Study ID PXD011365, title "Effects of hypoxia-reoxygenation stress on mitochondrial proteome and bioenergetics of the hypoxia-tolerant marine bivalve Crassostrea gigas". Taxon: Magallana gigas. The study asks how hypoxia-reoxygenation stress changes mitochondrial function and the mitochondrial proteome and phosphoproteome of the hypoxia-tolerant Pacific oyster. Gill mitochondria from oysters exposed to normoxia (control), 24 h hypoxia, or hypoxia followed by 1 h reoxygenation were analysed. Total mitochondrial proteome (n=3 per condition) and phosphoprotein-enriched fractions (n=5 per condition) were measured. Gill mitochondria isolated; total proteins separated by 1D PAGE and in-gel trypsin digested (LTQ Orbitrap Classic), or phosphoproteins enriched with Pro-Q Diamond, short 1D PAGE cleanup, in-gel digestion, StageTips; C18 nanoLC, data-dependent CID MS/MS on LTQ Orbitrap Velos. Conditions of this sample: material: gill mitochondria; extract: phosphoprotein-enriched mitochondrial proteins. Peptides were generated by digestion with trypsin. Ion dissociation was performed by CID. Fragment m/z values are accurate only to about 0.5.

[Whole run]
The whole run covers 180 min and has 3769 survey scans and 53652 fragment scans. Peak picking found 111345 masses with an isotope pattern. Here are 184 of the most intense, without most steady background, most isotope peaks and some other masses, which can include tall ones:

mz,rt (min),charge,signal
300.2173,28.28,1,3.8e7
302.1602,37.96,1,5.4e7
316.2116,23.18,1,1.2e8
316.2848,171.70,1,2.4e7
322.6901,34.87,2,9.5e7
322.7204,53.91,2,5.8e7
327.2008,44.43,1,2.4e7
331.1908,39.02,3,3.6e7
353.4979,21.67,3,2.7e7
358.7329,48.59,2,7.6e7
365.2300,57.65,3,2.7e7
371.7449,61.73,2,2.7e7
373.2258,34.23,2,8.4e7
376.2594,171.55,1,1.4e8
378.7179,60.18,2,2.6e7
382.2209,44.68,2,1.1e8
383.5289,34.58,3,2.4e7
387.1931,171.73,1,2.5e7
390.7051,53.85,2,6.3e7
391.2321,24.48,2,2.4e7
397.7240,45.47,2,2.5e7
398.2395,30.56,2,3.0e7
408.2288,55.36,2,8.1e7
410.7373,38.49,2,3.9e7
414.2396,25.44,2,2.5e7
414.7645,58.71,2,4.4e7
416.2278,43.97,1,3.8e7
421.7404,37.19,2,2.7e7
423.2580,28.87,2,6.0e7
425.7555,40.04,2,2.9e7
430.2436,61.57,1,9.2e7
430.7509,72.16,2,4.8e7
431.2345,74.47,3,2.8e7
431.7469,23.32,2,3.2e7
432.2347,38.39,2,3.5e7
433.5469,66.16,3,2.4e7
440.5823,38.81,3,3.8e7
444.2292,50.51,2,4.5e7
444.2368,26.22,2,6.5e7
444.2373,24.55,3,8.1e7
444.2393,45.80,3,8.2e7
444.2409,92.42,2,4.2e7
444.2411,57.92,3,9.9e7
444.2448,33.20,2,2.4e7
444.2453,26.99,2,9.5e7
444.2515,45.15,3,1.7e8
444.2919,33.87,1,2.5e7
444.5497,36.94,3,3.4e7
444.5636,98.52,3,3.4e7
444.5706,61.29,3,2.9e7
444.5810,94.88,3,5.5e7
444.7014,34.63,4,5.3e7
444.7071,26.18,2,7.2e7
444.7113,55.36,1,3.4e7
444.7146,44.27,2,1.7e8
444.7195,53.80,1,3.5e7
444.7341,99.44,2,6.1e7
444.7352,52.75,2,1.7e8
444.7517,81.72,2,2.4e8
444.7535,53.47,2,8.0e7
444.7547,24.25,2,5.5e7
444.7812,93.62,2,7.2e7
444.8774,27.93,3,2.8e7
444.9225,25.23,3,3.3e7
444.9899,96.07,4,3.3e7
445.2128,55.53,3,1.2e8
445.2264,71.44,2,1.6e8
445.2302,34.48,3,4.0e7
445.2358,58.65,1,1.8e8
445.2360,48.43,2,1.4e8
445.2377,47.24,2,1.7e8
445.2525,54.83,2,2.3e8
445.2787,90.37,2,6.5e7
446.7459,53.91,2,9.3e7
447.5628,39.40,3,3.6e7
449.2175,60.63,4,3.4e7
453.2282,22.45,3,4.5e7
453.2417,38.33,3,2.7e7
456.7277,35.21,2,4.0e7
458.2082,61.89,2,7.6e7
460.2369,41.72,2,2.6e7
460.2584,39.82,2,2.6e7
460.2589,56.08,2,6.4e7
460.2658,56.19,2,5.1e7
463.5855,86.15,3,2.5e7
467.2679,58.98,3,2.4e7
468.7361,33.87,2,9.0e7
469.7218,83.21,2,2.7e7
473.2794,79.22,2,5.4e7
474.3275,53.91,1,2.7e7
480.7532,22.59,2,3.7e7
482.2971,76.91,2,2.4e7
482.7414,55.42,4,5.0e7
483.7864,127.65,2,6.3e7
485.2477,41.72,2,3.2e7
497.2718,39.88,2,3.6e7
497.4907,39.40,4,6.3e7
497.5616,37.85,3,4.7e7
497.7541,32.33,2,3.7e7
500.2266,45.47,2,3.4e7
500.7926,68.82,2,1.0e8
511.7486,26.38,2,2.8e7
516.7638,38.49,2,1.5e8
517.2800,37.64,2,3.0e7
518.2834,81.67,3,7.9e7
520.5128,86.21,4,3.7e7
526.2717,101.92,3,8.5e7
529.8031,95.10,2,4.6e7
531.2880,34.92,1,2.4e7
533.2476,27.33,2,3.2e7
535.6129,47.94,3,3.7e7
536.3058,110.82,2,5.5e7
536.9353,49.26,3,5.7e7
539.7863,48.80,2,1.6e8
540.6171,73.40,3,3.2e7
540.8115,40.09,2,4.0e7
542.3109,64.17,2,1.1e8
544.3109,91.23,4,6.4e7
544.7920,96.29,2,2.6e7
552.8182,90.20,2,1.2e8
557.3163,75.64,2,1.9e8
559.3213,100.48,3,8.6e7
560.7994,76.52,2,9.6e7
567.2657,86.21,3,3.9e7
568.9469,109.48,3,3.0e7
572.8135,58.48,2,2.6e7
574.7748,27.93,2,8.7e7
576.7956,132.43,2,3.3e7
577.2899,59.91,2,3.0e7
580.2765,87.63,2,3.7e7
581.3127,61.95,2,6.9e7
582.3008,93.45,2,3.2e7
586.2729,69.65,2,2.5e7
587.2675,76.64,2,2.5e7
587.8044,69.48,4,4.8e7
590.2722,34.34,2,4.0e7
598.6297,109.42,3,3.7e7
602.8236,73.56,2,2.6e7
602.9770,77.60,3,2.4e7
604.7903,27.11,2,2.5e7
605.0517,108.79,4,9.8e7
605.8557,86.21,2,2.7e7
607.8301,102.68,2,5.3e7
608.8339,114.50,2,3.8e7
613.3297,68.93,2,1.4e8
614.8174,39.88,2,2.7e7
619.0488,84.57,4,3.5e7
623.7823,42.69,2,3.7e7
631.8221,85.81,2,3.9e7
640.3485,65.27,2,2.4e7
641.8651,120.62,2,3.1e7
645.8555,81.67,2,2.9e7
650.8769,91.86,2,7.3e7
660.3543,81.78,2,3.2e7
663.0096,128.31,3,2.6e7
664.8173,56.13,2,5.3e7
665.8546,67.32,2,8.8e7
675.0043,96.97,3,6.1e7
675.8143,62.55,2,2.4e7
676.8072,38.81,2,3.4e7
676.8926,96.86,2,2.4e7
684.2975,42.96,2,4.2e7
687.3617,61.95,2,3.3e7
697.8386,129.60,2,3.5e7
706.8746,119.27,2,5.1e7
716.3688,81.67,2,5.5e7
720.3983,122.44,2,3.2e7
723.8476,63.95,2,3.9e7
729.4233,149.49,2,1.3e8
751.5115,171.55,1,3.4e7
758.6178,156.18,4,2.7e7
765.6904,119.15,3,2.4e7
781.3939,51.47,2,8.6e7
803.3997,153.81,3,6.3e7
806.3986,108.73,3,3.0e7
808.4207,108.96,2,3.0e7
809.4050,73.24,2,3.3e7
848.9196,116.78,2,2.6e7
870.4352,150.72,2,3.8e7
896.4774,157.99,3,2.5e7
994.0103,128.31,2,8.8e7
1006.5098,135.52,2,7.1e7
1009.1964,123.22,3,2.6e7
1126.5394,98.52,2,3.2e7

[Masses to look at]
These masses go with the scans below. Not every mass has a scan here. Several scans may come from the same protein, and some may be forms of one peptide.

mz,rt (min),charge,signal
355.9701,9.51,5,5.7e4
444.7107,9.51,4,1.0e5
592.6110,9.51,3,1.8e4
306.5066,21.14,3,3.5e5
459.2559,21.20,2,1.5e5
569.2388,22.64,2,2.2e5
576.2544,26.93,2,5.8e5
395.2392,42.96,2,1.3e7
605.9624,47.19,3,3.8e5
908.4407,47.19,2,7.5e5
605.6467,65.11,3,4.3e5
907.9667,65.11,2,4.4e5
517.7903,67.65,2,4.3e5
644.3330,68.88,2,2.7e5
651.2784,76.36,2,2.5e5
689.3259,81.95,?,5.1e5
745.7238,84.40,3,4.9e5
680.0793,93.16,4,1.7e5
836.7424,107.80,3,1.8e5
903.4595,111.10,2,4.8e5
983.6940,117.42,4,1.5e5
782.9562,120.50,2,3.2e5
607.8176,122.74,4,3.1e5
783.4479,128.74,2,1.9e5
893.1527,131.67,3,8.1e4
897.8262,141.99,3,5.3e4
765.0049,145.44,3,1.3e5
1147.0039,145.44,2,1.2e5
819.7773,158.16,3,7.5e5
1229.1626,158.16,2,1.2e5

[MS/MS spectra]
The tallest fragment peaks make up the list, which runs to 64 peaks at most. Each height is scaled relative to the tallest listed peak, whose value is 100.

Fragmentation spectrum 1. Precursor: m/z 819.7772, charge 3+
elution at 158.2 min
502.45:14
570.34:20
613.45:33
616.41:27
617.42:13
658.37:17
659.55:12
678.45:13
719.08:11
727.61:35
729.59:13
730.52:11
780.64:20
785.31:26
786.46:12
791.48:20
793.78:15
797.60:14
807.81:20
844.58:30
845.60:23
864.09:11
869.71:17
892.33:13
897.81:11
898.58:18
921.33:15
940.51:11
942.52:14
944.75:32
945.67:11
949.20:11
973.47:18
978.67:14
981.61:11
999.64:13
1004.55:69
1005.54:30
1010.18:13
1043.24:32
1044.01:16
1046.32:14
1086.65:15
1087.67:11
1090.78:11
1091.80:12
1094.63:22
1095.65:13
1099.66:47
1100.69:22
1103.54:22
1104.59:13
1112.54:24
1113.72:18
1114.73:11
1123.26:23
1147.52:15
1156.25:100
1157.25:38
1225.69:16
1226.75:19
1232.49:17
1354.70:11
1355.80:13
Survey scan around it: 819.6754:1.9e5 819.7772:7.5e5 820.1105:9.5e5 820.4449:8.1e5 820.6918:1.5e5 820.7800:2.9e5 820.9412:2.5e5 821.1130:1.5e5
Candidates, best first: {"IVDEISQLTLLEVC(+57.02)DLNELLK": "high"}
What each peak is:
- 502.45: y4
- 570.34: b5
- 613.45: b11++
- 616.41: y5
- 617.42: y5 M+1
- 727.61: b13++
- 729.59: y6
- 780.64: y13++
- 785.31: b7
- 786.46: b7 M+1
- 844.58: y7
- 898.58: b8
- 944.75: y16++
- 978.67: b17++
- 981.61: b9-H2O
- 999.64: b9
- 1004.55: y8
- 1005.54: y8 M+1
- 1043.24: b18++
- 1090.78: b19-H2O++
- 1099.66: b19++
- 1103.54: y9
- 1104.59: y9 M+1
- 1112.54: b10
- 1113.72: b10 M+1
- 1123.26: y19++
- 1156.25: b20++
- 1225.69: b11
- 1232.49: y10
- 1354.70: b12

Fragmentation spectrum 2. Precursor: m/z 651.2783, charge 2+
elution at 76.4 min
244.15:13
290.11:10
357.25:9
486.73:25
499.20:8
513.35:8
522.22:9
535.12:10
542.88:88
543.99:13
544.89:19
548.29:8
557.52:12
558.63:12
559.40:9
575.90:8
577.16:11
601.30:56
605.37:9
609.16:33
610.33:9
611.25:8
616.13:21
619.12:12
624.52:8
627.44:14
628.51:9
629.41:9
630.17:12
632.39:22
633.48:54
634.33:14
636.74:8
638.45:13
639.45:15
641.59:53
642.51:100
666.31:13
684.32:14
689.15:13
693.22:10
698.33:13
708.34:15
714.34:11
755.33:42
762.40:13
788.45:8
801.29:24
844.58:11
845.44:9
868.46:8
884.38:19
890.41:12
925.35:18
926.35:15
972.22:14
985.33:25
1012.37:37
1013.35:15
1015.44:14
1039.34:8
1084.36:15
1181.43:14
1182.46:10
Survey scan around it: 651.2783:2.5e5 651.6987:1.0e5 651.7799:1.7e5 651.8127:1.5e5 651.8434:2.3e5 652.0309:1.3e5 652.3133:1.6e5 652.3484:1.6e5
Candidates, best first: {"C(+71.04)DSGC(+57.02)VSDFIK": "medium"}
What each peak is:
- 290.11: b2
- 522.22: y4
- 609.16: y5
- 610.33: y5 M+1
- 642.51: precursor-H2O++
- 693.22: b6
- 708.34: y6
- 868.46: y7
- 925.35: y8
- 1012.37: y9
- 1013.35: y9 M+1

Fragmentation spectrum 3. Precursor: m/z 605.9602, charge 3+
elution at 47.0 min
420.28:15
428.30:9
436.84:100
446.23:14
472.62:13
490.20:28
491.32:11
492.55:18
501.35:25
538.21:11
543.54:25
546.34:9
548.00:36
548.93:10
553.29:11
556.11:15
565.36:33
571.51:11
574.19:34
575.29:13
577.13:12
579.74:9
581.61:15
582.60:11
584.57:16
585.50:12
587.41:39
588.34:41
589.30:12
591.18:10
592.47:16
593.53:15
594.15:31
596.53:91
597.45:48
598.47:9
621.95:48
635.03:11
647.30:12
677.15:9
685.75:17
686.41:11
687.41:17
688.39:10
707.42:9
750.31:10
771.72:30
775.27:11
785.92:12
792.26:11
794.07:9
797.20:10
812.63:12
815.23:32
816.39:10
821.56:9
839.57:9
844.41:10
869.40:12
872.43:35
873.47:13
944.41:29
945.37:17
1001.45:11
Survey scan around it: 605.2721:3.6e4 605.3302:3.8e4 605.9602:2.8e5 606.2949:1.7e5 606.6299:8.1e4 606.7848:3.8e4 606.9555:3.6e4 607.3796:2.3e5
Candidates, best first: {"SSAAEQLQEPQVQGSEK": "high"}
What each peak is:
- 420.28: y4
- 436.84: y8++
- 446.23: b5
- 501.35: y9++
- 548.00: y5
- 548.93: y5 M+1
- 565.36: y10++
- 574.19: b6
- 575.29: b6 M+1
- 621.95: y11++
- 635.03: b12++
- 647.30: y6
- 685.75: y12++
- 687.41: b7
- 688.39: b7 M+1
- 750.31: y13++
- 775.27: y7
- 785.92: y14++
- 815.23: b8
- 816.39: b8 M+1
- 821.56: y15++
- 872.43: y8
- 873.47: y8 M+1
- 944.41: b9
- 945.37: b9 M+1
- 1001.45: y9

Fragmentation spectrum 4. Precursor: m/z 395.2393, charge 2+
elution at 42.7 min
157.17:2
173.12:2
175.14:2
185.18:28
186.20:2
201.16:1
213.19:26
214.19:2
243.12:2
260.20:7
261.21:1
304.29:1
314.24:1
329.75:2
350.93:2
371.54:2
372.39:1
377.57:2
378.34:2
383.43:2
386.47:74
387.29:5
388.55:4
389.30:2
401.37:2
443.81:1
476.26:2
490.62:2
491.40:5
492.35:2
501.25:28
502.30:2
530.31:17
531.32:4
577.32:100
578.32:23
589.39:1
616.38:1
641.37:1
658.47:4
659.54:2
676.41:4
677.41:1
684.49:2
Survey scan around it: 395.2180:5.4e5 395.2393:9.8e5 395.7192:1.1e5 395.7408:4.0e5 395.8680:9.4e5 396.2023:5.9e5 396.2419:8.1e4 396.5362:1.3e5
Candidates, best first: {"ISSIEIK": "low", "TVISEIK": "low"}
What each peak is under the best match:
- 386.47: precursor-H2O++
- 530.31: b5
- 531.32: b5 M+1
- 658.47: y6-H2O
- 659.54: y6-H2O M+1
- 676.41: y6
- 677.41: y6 M+1

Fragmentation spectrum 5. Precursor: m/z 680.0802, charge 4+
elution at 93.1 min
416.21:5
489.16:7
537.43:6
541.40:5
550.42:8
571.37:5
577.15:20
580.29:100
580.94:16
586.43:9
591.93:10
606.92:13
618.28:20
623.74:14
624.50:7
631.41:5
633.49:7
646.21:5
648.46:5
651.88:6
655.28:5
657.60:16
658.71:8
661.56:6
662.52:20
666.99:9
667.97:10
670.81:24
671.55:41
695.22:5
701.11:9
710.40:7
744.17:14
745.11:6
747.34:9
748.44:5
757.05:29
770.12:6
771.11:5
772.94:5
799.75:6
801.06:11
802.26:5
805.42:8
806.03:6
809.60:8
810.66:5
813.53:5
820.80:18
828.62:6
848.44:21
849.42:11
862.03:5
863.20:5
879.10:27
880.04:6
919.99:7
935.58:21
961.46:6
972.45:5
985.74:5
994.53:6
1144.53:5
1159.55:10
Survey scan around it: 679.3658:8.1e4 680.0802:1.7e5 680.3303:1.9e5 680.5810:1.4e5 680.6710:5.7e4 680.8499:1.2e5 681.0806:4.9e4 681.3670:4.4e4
Candidates, best first: {"KKSDDNNPSLIGENPFLTEENAER": "fairly high"}
What each peak is:
- 489.16: y4
- 550.42: b10++
- 580.29: b16-H2O+++
- 586.43: b16+++
- 606.92: b11++
- 618.28: y5
- 747.34: y6
- 748.44: y6 M+1
- 757.05: b14++
- 801.06: y14-H2O++
- 848.44: y7
- 849.42: y7 M+1
- 879.10: b16++
- 935.58: b17++
- 961.46: y8

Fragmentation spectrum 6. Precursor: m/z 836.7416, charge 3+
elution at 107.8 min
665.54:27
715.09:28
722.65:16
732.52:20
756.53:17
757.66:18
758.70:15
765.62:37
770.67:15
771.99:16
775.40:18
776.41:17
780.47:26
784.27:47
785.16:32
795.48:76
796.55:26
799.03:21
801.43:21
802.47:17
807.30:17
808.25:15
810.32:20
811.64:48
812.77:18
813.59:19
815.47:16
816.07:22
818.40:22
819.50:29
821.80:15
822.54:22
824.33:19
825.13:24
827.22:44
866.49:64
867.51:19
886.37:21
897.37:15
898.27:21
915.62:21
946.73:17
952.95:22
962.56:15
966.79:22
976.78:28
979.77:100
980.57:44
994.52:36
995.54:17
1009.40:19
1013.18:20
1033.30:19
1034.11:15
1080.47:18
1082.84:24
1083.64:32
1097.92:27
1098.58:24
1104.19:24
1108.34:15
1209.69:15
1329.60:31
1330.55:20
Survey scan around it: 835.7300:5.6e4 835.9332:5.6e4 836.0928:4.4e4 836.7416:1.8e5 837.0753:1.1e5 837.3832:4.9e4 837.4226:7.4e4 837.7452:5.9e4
Candidates, best first: {"IGHNSEDLITVN(+0.98)GYQAPNFYVR": "low"}
What each peak is:
- 665.54: y11++
- 715.09: y12++
- 765.62: y13++
- 795.48: y6
- 796.55: y6 M+1
- 866.49: y7 or b8
- 994.52: y8
- 995.54: y8 M+1
- 1329.60: y11
- 1330.55: y11 M+1

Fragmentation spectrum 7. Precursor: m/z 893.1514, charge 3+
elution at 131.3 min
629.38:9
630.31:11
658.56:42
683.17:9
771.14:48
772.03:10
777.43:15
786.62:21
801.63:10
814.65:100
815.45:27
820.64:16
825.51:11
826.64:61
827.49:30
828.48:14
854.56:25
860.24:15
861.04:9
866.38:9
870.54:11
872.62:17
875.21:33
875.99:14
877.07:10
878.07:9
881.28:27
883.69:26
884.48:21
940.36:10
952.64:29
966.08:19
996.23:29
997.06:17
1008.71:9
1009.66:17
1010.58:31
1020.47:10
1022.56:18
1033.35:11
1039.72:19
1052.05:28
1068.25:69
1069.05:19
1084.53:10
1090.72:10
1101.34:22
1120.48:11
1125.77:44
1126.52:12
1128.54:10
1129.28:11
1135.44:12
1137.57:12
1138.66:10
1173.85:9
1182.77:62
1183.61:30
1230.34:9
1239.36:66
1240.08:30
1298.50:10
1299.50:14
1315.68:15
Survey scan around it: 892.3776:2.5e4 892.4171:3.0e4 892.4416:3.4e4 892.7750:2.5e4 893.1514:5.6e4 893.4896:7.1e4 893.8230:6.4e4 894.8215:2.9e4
Candidates, best first: {"VTLNDGSSLYSPKPPSSGAVLSFILK": "fairly high"}
What each peak is:
- 658.56: y13++
- 771.14: y15++
- 814.65: y16++
- 826.64: y24+++
- 952.64: y18++
- 996.23: y19++
- 1039.72: y20++
- 1068.25: y21++
- 1120.48: b11-NH3
- 1125.77: y22++
- 1137.57: b11
- 1138.66: b11 M+1
- 1182.77: y23++
- 1239.36: y24++
- 1315.68: y13

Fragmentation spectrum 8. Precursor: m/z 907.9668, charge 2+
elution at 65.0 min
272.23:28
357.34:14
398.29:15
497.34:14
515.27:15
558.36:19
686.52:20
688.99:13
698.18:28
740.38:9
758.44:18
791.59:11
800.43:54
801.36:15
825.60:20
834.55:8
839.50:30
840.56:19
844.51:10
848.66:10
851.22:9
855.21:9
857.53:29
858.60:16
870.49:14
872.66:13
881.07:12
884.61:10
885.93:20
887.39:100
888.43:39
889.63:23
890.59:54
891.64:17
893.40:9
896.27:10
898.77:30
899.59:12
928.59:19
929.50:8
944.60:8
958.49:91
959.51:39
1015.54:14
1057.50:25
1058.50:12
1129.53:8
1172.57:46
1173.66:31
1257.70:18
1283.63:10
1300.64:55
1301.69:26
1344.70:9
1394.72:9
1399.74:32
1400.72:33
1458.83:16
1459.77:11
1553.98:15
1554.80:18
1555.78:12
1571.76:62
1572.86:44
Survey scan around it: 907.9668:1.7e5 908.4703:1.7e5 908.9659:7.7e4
Candidates, best first: {"SQTVVQDVASNQSNLPK": "high"}
What each peak is:
- 357.34: y3
- 398.29: b4-H2O
- 497.34: b5-H2O
- 515.27: b5
- 558.36: y5
- 686.52: y6
- 740.38: b7-H2O
- 758.44: b7
- 791.59: y15-H2O++
- 800.43: y7
- 801.36: y7 M+1
- 839.50: b8-H2O
- 840.56: b8-H2O M+1
- 857.53: b8
- 858.60: b8 M+1
- 887.39: y8
- 888.43: y8 M+1
- 898.77: precursor-H2O++
- 928.59: b9
- 929.50: b9 M+1
- 958.49: y9
- 959.51: y9 M+1
- 1015.54: b10
- 1057.50: y10
- 1058.50: y10 M+1
- 1129.53: b11
- 1172.57: y11
- 1173.66: y11 M+1
- 1257.70: b12
- 1283.63: y12-NH3
- 1300.64: y12
- 1301.69: y12 M+1
- 1344.70: b13
- 1399.74: y13
- 1400.72: y13 M+1
- 1554.80: b15-NH3
- 1555.78: b15-NH3 M+1
- 1571.76: b15
- 1572.86: b15 M+1

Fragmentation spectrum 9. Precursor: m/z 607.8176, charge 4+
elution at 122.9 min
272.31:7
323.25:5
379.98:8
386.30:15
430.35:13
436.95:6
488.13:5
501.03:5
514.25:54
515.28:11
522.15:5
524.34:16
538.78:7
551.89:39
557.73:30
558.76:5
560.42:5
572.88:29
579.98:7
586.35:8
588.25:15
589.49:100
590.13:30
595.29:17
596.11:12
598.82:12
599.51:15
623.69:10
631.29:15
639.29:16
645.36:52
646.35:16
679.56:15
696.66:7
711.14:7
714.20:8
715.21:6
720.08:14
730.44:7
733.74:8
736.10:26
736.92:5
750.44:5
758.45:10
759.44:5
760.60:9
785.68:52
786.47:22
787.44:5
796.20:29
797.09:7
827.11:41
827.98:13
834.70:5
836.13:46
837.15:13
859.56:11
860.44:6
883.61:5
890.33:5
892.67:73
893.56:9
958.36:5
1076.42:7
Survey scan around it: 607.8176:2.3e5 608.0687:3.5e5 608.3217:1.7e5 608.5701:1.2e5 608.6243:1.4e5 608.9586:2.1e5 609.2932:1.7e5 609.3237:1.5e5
Candidates, best first: {"RAGELSEEEIDKIVTIMQNPR": "high"}
What each peak is:
- 272.31: y2
- 323.25: y5++
- 379.98: y6++
- 386.30: y3
- 430.35: y7++
- 436.95: b8++
- 514.25: y4
- 515.28: y4 M+1
- 524.34: b14+++
- 557.73: b10++ or b15+++
- 586.35: a6
- 639.29: b17+++
- 645.36: y5
- 646.35: y5 M+1
- 679.56: b12++
- 720.08: b19+++
- 736.10: b13++
- 758.45: y6
- 759.44: y6 M+1
- 785.68: b14++
- 827.11: b15-H2O++
- 836.13: b15++
- 859.56: y7
- 860.44: y7 M+1
- 892.67: b16++

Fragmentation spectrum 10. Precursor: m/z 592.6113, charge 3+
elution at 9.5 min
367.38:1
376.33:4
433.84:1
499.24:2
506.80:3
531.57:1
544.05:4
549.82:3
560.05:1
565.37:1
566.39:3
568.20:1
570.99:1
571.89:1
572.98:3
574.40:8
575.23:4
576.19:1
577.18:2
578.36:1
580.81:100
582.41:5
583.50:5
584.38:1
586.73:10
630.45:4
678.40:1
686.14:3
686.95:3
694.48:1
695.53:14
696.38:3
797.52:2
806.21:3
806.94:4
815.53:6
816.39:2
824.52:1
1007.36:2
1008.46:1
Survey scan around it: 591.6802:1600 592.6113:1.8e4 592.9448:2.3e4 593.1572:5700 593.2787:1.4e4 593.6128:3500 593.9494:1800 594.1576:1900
Candidates, best first: {"EEKPETPVDHDQSHK": "high"}
What each peak is:
- 376.33: y6++
- 506.80: y13+++
- 549.82: y14+++
- 586.73: precursor-H2O+++
- 630.45: b11-H2O++
- 695.53: y12++

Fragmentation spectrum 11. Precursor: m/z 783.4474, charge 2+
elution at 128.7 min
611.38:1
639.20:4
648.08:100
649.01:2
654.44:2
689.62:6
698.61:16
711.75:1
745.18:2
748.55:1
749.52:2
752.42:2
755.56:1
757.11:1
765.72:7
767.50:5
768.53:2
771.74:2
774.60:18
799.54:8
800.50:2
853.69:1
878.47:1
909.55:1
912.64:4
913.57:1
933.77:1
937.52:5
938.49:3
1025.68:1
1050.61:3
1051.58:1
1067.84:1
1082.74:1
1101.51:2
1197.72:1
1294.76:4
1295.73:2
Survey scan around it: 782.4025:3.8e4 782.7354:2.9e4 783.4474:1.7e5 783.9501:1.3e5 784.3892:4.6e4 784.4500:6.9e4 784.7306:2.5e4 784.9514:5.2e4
Candidates, best first: {"GLTPN(+0.98)GLLPLGALSGGK": "fairly high"}
What each peak is:
- 648.08: y14++
- 689.62: y15-H2O++
- 698.61: y15++
- 749.52: b8-H2O
- 767.50: b8
- 768.53: b8 M+1
- 774.60: precursor-H2O++
- 799.54: y9
- 800.50: y9 M+1
- 912.64: y10
- 913.57: y10 M+1
- 1294.76: y14
- 1295.73: y14 M+1

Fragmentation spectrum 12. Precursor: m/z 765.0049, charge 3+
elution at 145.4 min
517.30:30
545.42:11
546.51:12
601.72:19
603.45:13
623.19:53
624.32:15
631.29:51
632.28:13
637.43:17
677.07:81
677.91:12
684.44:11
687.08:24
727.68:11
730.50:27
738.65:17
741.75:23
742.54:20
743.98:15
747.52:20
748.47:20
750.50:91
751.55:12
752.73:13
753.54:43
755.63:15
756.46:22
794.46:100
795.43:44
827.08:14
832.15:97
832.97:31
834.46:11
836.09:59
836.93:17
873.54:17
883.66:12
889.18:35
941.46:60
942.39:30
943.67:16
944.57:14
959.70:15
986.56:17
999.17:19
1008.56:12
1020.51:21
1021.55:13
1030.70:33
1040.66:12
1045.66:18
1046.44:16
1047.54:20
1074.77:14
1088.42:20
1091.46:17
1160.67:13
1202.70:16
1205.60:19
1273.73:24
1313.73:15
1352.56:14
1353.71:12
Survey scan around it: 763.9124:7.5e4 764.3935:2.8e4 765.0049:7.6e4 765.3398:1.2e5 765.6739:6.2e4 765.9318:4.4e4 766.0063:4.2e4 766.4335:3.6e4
Candidates, best first: {"FMQTDPNWANFFYNPDTGK": "high"}
What each peak is:
- 517.30: y5
- 546.51: b9++
- 601.72: y10++
- 603.45: b10++
- 623.19: b5
- 624.32: b5 M+1
- 631.29: y6
- 632.28: y6 M+1
- 637.43: y11++
- 677.07: b11++
- 730.50: y12++
- 750.50: b12++
- 794.46: y7
- 795.43: y7 M+1
- 832.15: b13++
- 834.46: b7
- 836.09: y14++
- 889.18: b14++
- 941.46: y8
- 942.39: y8 M+1
- 1020.51: b8
- 1021.55: b8 M+1
- 1045.66: b17++
- 1088.42: y9
- 1091.46: b9
- 1202.70: y10
- 1205.60: b10
- 1273.73: y11
- 1352.56: b11
- 1353.71: b11 M+1

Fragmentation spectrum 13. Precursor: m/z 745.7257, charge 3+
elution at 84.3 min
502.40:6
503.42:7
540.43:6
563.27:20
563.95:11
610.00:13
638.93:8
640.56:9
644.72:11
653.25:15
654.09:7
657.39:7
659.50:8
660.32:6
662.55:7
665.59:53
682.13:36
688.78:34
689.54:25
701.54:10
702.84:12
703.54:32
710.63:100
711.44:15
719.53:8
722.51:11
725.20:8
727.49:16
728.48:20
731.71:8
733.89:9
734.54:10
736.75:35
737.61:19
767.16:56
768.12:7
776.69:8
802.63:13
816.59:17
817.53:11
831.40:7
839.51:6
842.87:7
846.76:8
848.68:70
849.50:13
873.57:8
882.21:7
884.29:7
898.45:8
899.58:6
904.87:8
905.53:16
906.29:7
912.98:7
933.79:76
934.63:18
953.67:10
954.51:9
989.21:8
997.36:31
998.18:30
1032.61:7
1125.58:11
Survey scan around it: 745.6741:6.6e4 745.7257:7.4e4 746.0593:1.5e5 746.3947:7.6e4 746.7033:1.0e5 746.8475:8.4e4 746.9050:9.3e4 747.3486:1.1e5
Candidates, best first: {"GAIQGLYLGGSGAHPGGGVLGSPGR": "fairly high"}
What each peak is:
- 540.43: b6
- 610.00: y14++
- 653.25: y15++
- 665.59: y22+++
- 682.13: y16++
- 703.54: b7 or y23+++
- 710.63: y17++
- 767.16: y18++
- 816.59: b8 or b19-H2O++
- 848.68: y19++
- 873.57: b9
- 882.21: b20++
- 904.87: y20++
- 933.79: y21++
- 953.67: y11
- 997.36: y22++

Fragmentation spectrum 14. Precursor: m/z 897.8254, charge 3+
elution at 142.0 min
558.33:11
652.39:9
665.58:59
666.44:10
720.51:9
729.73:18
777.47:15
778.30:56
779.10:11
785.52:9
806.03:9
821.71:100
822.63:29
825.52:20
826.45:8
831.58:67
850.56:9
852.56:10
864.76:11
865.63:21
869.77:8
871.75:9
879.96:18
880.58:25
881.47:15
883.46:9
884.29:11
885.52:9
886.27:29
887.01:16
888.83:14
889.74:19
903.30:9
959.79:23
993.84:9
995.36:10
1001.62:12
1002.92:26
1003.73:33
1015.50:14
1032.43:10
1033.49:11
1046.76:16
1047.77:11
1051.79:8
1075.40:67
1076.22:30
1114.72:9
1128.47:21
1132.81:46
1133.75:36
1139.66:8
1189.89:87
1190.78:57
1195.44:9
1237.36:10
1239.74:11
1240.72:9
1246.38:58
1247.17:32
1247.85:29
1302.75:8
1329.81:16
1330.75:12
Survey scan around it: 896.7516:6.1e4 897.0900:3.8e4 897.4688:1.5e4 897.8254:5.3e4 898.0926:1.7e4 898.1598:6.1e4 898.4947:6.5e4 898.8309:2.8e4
Candidates, best first: {"VTLNDGSSLYSPKPPSSGAILSFILK": "high"}
What each peak is:
- 665.58: y13++
- 720.51: y6
- 729.73: y14++
- 778.30: y15++
- 821.71: y16++
- 831.58: y24+++
- 903.30: y17++
- 959.79: y18++
- 1032.43: b10-H2O
- 1033.49: b10-NH3
- 1046.76: y20++
- 1075.40: y21++
- 1132.81: y22++
- 1189.89: y23++
- 1246.38: y24++
- 1329.81: y13
- 1330.75: y13 M+1

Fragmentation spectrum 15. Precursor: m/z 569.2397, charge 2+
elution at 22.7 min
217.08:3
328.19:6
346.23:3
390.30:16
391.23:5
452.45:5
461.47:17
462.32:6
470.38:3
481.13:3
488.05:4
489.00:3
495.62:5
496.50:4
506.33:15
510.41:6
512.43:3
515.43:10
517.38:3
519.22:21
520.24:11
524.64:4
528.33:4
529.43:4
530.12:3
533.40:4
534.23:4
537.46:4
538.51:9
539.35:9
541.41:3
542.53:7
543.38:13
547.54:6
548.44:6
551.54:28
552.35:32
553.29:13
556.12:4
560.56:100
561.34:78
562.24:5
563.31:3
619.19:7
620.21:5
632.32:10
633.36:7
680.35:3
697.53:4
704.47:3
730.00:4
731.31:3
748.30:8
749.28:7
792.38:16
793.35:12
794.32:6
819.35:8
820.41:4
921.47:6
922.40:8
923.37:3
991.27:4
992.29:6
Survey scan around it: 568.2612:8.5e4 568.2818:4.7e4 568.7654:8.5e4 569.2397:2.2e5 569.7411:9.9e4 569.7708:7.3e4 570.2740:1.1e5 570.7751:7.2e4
Candidates, best first: {"DTEC(+57.02)IEN(+0.98)GAK": "fairly high"}
What each peak is:
- 217.08: b2
- 328.19: b3-H2O
- 346.23: b3
- 390.30: y4
- 391.23: y4 M+1
- 461.47: y8++
- 506.33: b4
- 519.22: y5
- 560.56: precursor-H2O++
- 619.19: b5
- 632.32: y6
- 748.30: b6
- 792.38: y7
- 921.47: y8

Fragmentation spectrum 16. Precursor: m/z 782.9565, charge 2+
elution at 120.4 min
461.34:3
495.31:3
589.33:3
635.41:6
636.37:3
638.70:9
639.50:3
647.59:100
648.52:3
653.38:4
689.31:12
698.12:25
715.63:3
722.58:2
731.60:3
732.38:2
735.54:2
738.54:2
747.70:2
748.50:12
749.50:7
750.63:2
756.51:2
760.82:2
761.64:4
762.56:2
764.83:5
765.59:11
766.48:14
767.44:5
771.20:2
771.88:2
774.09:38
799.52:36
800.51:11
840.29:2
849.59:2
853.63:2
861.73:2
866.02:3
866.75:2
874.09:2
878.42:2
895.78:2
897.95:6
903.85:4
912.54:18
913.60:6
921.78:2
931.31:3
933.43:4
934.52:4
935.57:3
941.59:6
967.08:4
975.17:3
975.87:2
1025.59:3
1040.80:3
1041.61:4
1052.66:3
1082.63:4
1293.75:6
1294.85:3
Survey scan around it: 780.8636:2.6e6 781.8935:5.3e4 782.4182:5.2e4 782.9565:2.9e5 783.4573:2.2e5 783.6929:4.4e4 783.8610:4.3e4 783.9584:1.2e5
Against scan 11, the neutral mass is about 0.98 Da lighter. Shared peaks include scan 11's y9, y10, y14++ and y15++.
Candidates, best first: {"GLTPNGLLPLGALSGGK": "high"}
What each peak is:
- 461.34: y5
- 589.33: y7
- 635.41: b7-H2O
- 647.59: y14++
- 653.38: b7
- 698.12: y15++
- 748.50: b8-H2O
- 766.48: b8
- 767.44: b8 M+1
- 774.09: precursor-H2O++
- 799.52: y9
- 800.51: y9 M+1
- 912.54: y10
- 913.60: y10 M+1
- 1025.59: y11
- 1082.63: y12
- 1293.75: y14
- 1294.85: y14 M+1

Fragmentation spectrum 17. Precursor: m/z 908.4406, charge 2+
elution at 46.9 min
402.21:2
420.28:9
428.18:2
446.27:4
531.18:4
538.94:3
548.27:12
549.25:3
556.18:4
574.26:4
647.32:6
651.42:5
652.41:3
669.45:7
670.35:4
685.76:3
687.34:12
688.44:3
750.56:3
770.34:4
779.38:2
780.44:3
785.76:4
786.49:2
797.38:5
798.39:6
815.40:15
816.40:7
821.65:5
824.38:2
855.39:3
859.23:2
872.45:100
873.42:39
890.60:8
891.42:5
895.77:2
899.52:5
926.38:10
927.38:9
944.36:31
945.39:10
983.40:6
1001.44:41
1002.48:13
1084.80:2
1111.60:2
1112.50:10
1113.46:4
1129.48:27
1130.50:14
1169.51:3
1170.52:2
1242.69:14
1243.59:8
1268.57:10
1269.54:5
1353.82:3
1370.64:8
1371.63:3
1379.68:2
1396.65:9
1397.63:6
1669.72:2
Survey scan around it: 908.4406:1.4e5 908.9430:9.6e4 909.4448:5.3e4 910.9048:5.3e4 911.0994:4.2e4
Same neutral mass as scan 3, at another charge and at about the same time. Recurring here: scan 3's y4, y5, y6, y8, y9, y12++, y13++ and y15++.
Candidates, best first: {"SSAAEQLQEPQVQGSEK": "high"}
What each peak is:
- 402.21: y4-H2O
- 420.28: y4
- 428.18: b5-H2O
- 446.27: b5
- 531.18: y5-NH3
- 548.27: y5
- 549.25: y5 M+1
- 556.18: b6-H2O
- 574.26: b6
- 647.32: y6
- 669.45: b7-H2O
- 685.76: y12++
- 687.34: b7
- 688.44: b7 M+1
- 750.56: y13++
- 797.38: b8-H2O
- 798.39: b8-NH3
- 815.40: b8
- 816.40: b8 M+1
- 821.65: y15++
- 855.39: y8-NH3
- 872.45: y8
- 873.42: y8 M+1
- 899.52: precursor-H2O++
- 926.38: b9-H2O
- 944.36: b9
- 945.39: b9 M+1
- 983.40: y9-H2O
- 1001.44: y9
- 1002.48: y9 M+1
- 1111.60: y10-H2O
- 1112.50: y10-NH3
- 1113.46: y10-NH3 M+1
- 1129.48: y10
- 1130.50: y10 M+1
- 1169.51: b11
- 1170.52: b11 M+1
- 1242.69: y11
- 1243.59: y11 M+1
- 1268.57: b12
- 1269.54: b12 M+1
- 1370.64: y12
- 1371.63: y12 M+1
- 1379.68: b13-NH3
- 1396.65: b13
- 1397.63: b13 M+1
- 1669.72: b16

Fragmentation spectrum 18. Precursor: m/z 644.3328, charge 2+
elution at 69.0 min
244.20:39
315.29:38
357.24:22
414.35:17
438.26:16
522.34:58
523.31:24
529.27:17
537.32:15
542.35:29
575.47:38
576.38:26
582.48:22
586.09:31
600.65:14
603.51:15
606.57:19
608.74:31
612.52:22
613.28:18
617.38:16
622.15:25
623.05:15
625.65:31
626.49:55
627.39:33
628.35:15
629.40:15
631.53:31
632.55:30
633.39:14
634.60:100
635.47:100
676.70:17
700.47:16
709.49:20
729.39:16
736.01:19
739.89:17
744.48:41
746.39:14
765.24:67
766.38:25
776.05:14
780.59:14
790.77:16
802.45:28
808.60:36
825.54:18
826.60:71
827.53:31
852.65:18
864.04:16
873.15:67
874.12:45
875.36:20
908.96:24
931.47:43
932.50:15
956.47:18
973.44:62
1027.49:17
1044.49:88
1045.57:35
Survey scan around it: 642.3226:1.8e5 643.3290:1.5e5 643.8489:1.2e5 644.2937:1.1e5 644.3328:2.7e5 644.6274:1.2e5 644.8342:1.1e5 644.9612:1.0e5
Candidates, best first: {"NELEM(+15.99)LQVAPK": "high"}
What each peak is:
- 244.20: y2
- 315.29: y3
- 357.24: b3
- 414.35: y4
- 542.35: y5
- 729.39: b6-NH3
- 746.39: b6
- 802.45: y7
- 931.47: y8
- 932.50: y8 M+1
- 956.47: b8-NH3
- 973.44: b8
- 1027.49: b9-NH3 or y9-NH3
- 1044.49: y9 or b9

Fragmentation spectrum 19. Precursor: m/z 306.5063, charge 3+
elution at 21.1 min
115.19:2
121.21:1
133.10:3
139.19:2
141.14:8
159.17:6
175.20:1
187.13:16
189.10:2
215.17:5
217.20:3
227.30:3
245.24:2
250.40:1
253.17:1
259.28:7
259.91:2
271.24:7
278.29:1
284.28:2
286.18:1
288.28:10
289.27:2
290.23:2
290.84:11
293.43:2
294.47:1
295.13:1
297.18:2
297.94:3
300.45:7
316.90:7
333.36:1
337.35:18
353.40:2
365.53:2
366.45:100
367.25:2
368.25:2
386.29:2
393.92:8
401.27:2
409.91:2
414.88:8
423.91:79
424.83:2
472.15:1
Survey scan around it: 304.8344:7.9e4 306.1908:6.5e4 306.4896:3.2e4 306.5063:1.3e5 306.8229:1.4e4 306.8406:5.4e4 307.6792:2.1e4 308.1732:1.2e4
Candidates, best first: {"ADVDITKR": "high"}
What each peak is:
- 159.17: a2
- 187.13: b2
- 259.28: y4++
- 316.90: y5++
- 366.45: y6++
- 401.27: b4
- 414.88: y7-H2O++
- 423.91: y7++

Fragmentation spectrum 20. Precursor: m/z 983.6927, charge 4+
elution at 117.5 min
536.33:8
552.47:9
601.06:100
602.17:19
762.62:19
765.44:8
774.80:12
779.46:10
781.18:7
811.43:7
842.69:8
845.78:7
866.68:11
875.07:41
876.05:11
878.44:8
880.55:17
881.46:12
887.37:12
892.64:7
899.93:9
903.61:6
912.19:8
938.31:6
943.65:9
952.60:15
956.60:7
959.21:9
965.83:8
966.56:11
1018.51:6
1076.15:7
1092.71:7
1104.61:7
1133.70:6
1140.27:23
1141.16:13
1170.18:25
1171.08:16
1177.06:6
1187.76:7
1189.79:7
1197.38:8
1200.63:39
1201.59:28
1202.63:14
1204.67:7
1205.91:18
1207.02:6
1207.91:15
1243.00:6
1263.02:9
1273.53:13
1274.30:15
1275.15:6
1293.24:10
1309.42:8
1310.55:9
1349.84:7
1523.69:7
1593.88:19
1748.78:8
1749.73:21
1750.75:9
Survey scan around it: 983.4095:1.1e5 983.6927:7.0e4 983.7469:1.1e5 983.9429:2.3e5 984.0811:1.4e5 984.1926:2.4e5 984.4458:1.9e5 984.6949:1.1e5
Candidates, best first: {"QQLAEGFLGNGAYDEPSNENNC(+57.02)PGVNYLTSQC(+57.02)SVAK": "fairly high"}
What each peak is:
- 552.47: b5-H2O
- 779.46: y7
- 842.69: y15++
- 880.55: y8
- 881.46: y8 M+1
- 887.37: b8
- 956.60: y17++
- 1170.18: y21++
- 1349.84: b13
- 1593.88: b15

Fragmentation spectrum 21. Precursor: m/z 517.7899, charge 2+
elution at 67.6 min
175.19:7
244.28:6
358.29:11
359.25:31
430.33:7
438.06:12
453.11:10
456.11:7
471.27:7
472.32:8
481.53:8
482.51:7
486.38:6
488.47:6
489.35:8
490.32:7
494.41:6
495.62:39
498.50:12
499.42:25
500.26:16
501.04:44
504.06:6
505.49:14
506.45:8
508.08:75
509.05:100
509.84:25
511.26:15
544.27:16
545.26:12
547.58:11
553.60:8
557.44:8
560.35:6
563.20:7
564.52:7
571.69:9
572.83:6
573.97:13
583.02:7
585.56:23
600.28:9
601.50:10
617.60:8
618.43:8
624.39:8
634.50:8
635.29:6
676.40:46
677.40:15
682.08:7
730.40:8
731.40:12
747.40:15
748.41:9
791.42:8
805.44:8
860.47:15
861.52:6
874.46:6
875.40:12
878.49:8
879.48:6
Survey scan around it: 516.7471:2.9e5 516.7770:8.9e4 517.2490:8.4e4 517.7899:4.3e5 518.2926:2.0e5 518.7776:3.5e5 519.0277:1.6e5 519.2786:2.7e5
Candidates, best first: {"RSDLAGFLR": "high"}
What each peak is:
- 175.19: y1
- 244.28: b2
- 359.25: b3
- 472.32: b4
- 509.05: precursor-H2O++
- 563.20: y5
- 600.28: b6
- 676.40: y6
- 677.40: y6 M+1
- 730.40: b7-NH3
- 747.40: b7
- 748.41: b7 M+1
- 791.42: y7
- 860.47: b8
- 878.49: y8

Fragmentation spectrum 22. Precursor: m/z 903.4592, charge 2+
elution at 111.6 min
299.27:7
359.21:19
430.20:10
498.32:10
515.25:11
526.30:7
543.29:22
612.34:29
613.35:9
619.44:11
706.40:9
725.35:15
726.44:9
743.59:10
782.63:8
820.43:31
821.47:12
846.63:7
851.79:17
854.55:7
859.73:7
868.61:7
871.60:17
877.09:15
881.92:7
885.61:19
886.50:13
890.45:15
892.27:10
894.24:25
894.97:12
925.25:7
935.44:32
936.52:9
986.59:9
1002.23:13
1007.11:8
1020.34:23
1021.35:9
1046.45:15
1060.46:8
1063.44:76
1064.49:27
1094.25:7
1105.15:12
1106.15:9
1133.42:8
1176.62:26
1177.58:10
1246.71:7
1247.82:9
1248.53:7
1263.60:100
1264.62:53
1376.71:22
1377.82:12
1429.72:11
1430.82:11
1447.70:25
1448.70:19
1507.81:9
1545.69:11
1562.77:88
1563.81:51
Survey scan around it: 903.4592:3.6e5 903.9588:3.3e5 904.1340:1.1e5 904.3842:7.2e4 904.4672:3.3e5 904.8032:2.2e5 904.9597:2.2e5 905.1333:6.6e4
Candidates, best first: {"LGQMISIQDNSFIDPK": "high"}
What each peak is:
- 299.27: b3
- 359.21: y3
- 430.20: b4
- 515.25: a5
- 526.30: b5-NH3
- 543.29: b5
- 612.34: b6-H2O
- 619.44: y5
- 706.40: y6
- 725.35: b7-H2O
- 820.43: y7
- 821.47: y7 M+1
- 854.55: b8-NH3
- 871.60: b8
- 935.44: y8
- 936.52: y8 M+1
- 986.59: b9
- 1046.45: y9-NH3
- 1063.44: y9
- 1064.49: y9 M+1
- 1176.62: y10
- 1177.58: y10 M+1
- 1246.71: y11-NH3
- 1263.60: y11
- 1264.62: y11 M+1
- 1376.71: y12
- 1377.82: y12 M+1
- 1429.72: b13-H2O
- 1447.70: b13
- 1448.70: b13 M+1
- 1507.81: y13
- 1545.69: b14-NH3
- 1562.77: b14
- 1563.81: b14 M+1

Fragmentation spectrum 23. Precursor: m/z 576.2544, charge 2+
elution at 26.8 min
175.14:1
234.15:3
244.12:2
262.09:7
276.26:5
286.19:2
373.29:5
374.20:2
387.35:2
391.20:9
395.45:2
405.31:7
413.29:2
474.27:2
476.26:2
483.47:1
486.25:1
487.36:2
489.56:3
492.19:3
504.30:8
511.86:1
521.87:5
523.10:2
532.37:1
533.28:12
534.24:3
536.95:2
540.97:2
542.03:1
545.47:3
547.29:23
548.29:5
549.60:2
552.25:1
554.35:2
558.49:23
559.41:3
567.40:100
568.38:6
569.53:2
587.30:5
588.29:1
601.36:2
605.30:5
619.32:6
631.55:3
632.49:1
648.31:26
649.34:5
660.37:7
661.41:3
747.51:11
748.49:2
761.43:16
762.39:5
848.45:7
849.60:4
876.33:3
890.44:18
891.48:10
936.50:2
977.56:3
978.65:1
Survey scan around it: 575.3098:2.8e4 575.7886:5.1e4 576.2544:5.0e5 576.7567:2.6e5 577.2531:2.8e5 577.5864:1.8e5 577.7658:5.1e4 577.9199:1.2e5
Candidates, best first: {"C(+57.02)TELDQETR": "high"}
What each peak is:
- 175.14: y1
- 234.15: a2
- 262.09: b2
- 276.26: y2
- 373.29: b3-H2O
- 391.20: b3
- 405.31: y3
- 504.30: b4
- 533.28: y4
- 534.24: y4 M+1
- 567.40: precursor-H2O++
- 619.32: b5
- 648.31: y5
- 649.34: y5 M+1
- 747.51: b6
- 748.49: b6 M+1
- 761.43: y6
- 762.39: y6 M+1
- 848.45: a7
- 876.33: b7
- 890.44: y7
- 891.48: y7 M+1
- 977.56: b8
- 978.65: b8 M+1

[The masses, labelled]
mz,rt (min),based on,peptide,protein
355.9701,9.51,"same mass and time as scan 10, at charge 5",EEKPETPVDHDQSHK,Sodium/calcium exchanger 3 (K1RGC9)
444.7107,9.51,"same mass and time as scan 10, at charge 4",EEKPETPVDHDQSHK,Sodium/calcium exchanger 3 (K1RGC9)
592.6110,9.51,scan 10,EEKPETPVDHDQSHK,Sodium/calcium exchanger 3 (K1RGC9)
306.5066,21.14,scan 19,ADVDITKR,Small ribosomal subunit protein uS13 (A0A8W8KS21)
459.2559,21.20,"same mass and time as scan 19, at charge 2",ADVDITKR,Small ribosomal subunit protein uS13 (A0A8W8KS21)
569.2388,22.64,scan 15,DTEC(+57.02)IEN(+0.98)GAK,Uncharacterized protein (K1R095)
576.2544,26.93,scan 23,C(+57.02)TELDQETR,"Chaperone activity of bc1 complex-like, mitochondrial (K1Q3G8)"
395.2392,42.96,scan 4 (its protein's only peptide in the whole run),ISSIEIK (uncertain),"E3 ubiquitin-protein ligase MARCH2 (K1QCW9), if the peptide is right (rests on one peptide)"
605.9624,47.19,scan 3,SSAAEQLQEPQVQGSEK,"39S ribosomal protein L12, mitochondrial (A0A8W8KFN4)"
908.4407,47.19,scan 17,SSAAEQLQEPQVQGSEK,"39S ribosomal protein L12, mitochondrial (A0A8W8KFN4)"
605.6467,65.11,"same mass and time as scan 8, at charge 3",SQTVVQDVASNQSNLPK,"Chaperone activity of bc1 complex-like, mitochondrial (K1Q3G8)"
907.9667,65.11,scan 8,SQTVVQDVASNQSNLPK,"Chaperone activity of bc1 complex-like, mitochondrial (K1Q3G8)"
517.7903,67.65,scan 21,RSDLAGFLR,"Chaperone activity of bc1 complex-like, mitochondrial (K1Q3G8)"
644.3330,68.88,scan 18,NELEM(+15.99)LQVAPK,Large ribosomal subunit protein uL30m (A0A8W8LCD5)
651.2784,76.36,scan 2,C(+71.04)DSGC(+57.02)VSDFIK (uncertain),"Uncharacterized protein (K1R095), if the peptide is right"
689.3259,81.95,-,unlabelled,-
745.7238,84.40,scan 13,GAIQGLYLGGSGAHPGGGVLGSPGR,Pyridine nucleotide-disulfide oxidoreductase domain-containing protein 2 (A0A8W8IF88)
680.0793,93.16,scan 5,KKSDDNNPSLIGENPFLTEENAER,"Chaperone activity of bc1 complex-like, mitochondrial (K1Q3G8)"
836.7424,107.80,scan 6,IGHNSEDLITVN(+0.98)GYQAPNFYVR (uncertain),"Neurexin-4 (K1Q109), if the peptide is right"
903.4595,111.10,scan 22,LGQMISIQDNSFIDPK,"Chaperone activity of bc1 complex-like, mitochondrial (K1Q3G8)"
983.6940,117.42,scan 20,QQLAEGFLGNGAYDEPSNENNC(+57.02)PGVNYLTSQC(+57.02)SVAK,Uncharacterized protein (K1R095)
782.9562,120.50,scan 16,GLTPNGLLPLGALSGGK,Serine/threonine-protein phosphatase (K1QLM3)
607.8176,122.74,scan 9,RAGELSEEEIDKIVTIMQNPR,Small ribosomal subunit protein uS13 (A0A8W8KS21)
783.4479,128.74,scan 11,GLTPN(+0.98)GLLPLGALSGGK,Serine/threonine-protein phosphatase (K1QLM3)
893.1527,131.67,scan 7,VTLNDGSSLYSPKPPSSGAVLSFILK,a variant or close relative of Gamma-glutamyltranspeptidase 1 (A0A8W8LAC5)
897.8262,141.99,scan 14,VTLNDGSSLYSPKPPSSGAILSFILK,Gamma-glutamyltranspeptidase 1 (A0A8W8LAC5)
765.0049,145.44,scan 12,FMQTDPNWANFFYNPDTGK,"Chaperone activity of bc1 complex-like, mitochondrial (K1Q3G8)"
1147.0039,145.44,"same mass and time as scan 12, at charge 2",FMQTDPNWANFFYNPDTGK,"Chaperone activity of bc1 complex-like, mitochondrial (K1Q3G8)"
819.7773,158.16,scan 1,IVDEISQLTLLEVC(+57.02)DLNELLK,"39S ribosomal protein L12, mitochondrial (A0A8W8KFN4)"
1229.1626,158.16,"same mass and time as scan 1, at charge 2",IVDEISQLTLLEVC(+57.02)DLNELLK,"39S ribosomal protein L12, mitochondrial (A0A8W8KFN4)"

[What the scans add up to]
- Scans 1, 3 and 17: 2 peptides of 39S ribosomal protein L12, mitochondrial (A0A8W8KFN4, Magallana gigas). These scans cover residues 50-66 and 75-95 of its 201 residues.
- Scans 5, 8, 12, 21, 22 and 23: 6 peptides of Chaperone activity of bc1 complex-like, mitochondrial (CGI_10013295, K1Q3G8, Magallana gigas). These scans cover residues 24-32, 69-85, 265-288, 594-609, 773-781 and 801-819 of its 968 residues.
- Scans 7 and 14: 2 peptides of Gamma-glutamyltranspeptidase 1 (A0A8W8LAC5, Magallana gigas) or of its close relatives.
- Scans 9 and 19: 2 peptides of Small ribosomal subunit protein uS13 (A0A8W8KS21, Magallana gigas). These scans cover residues 48-75 of its 152 residues.
- Scans 15 and 20: 2 peptides of Uncharacterized protein (CGI_10019003, K1R095, Magallana gigas). These scans cover residues 480-515 and 564-573 of its 604 residues. Scan 2 may belong here too.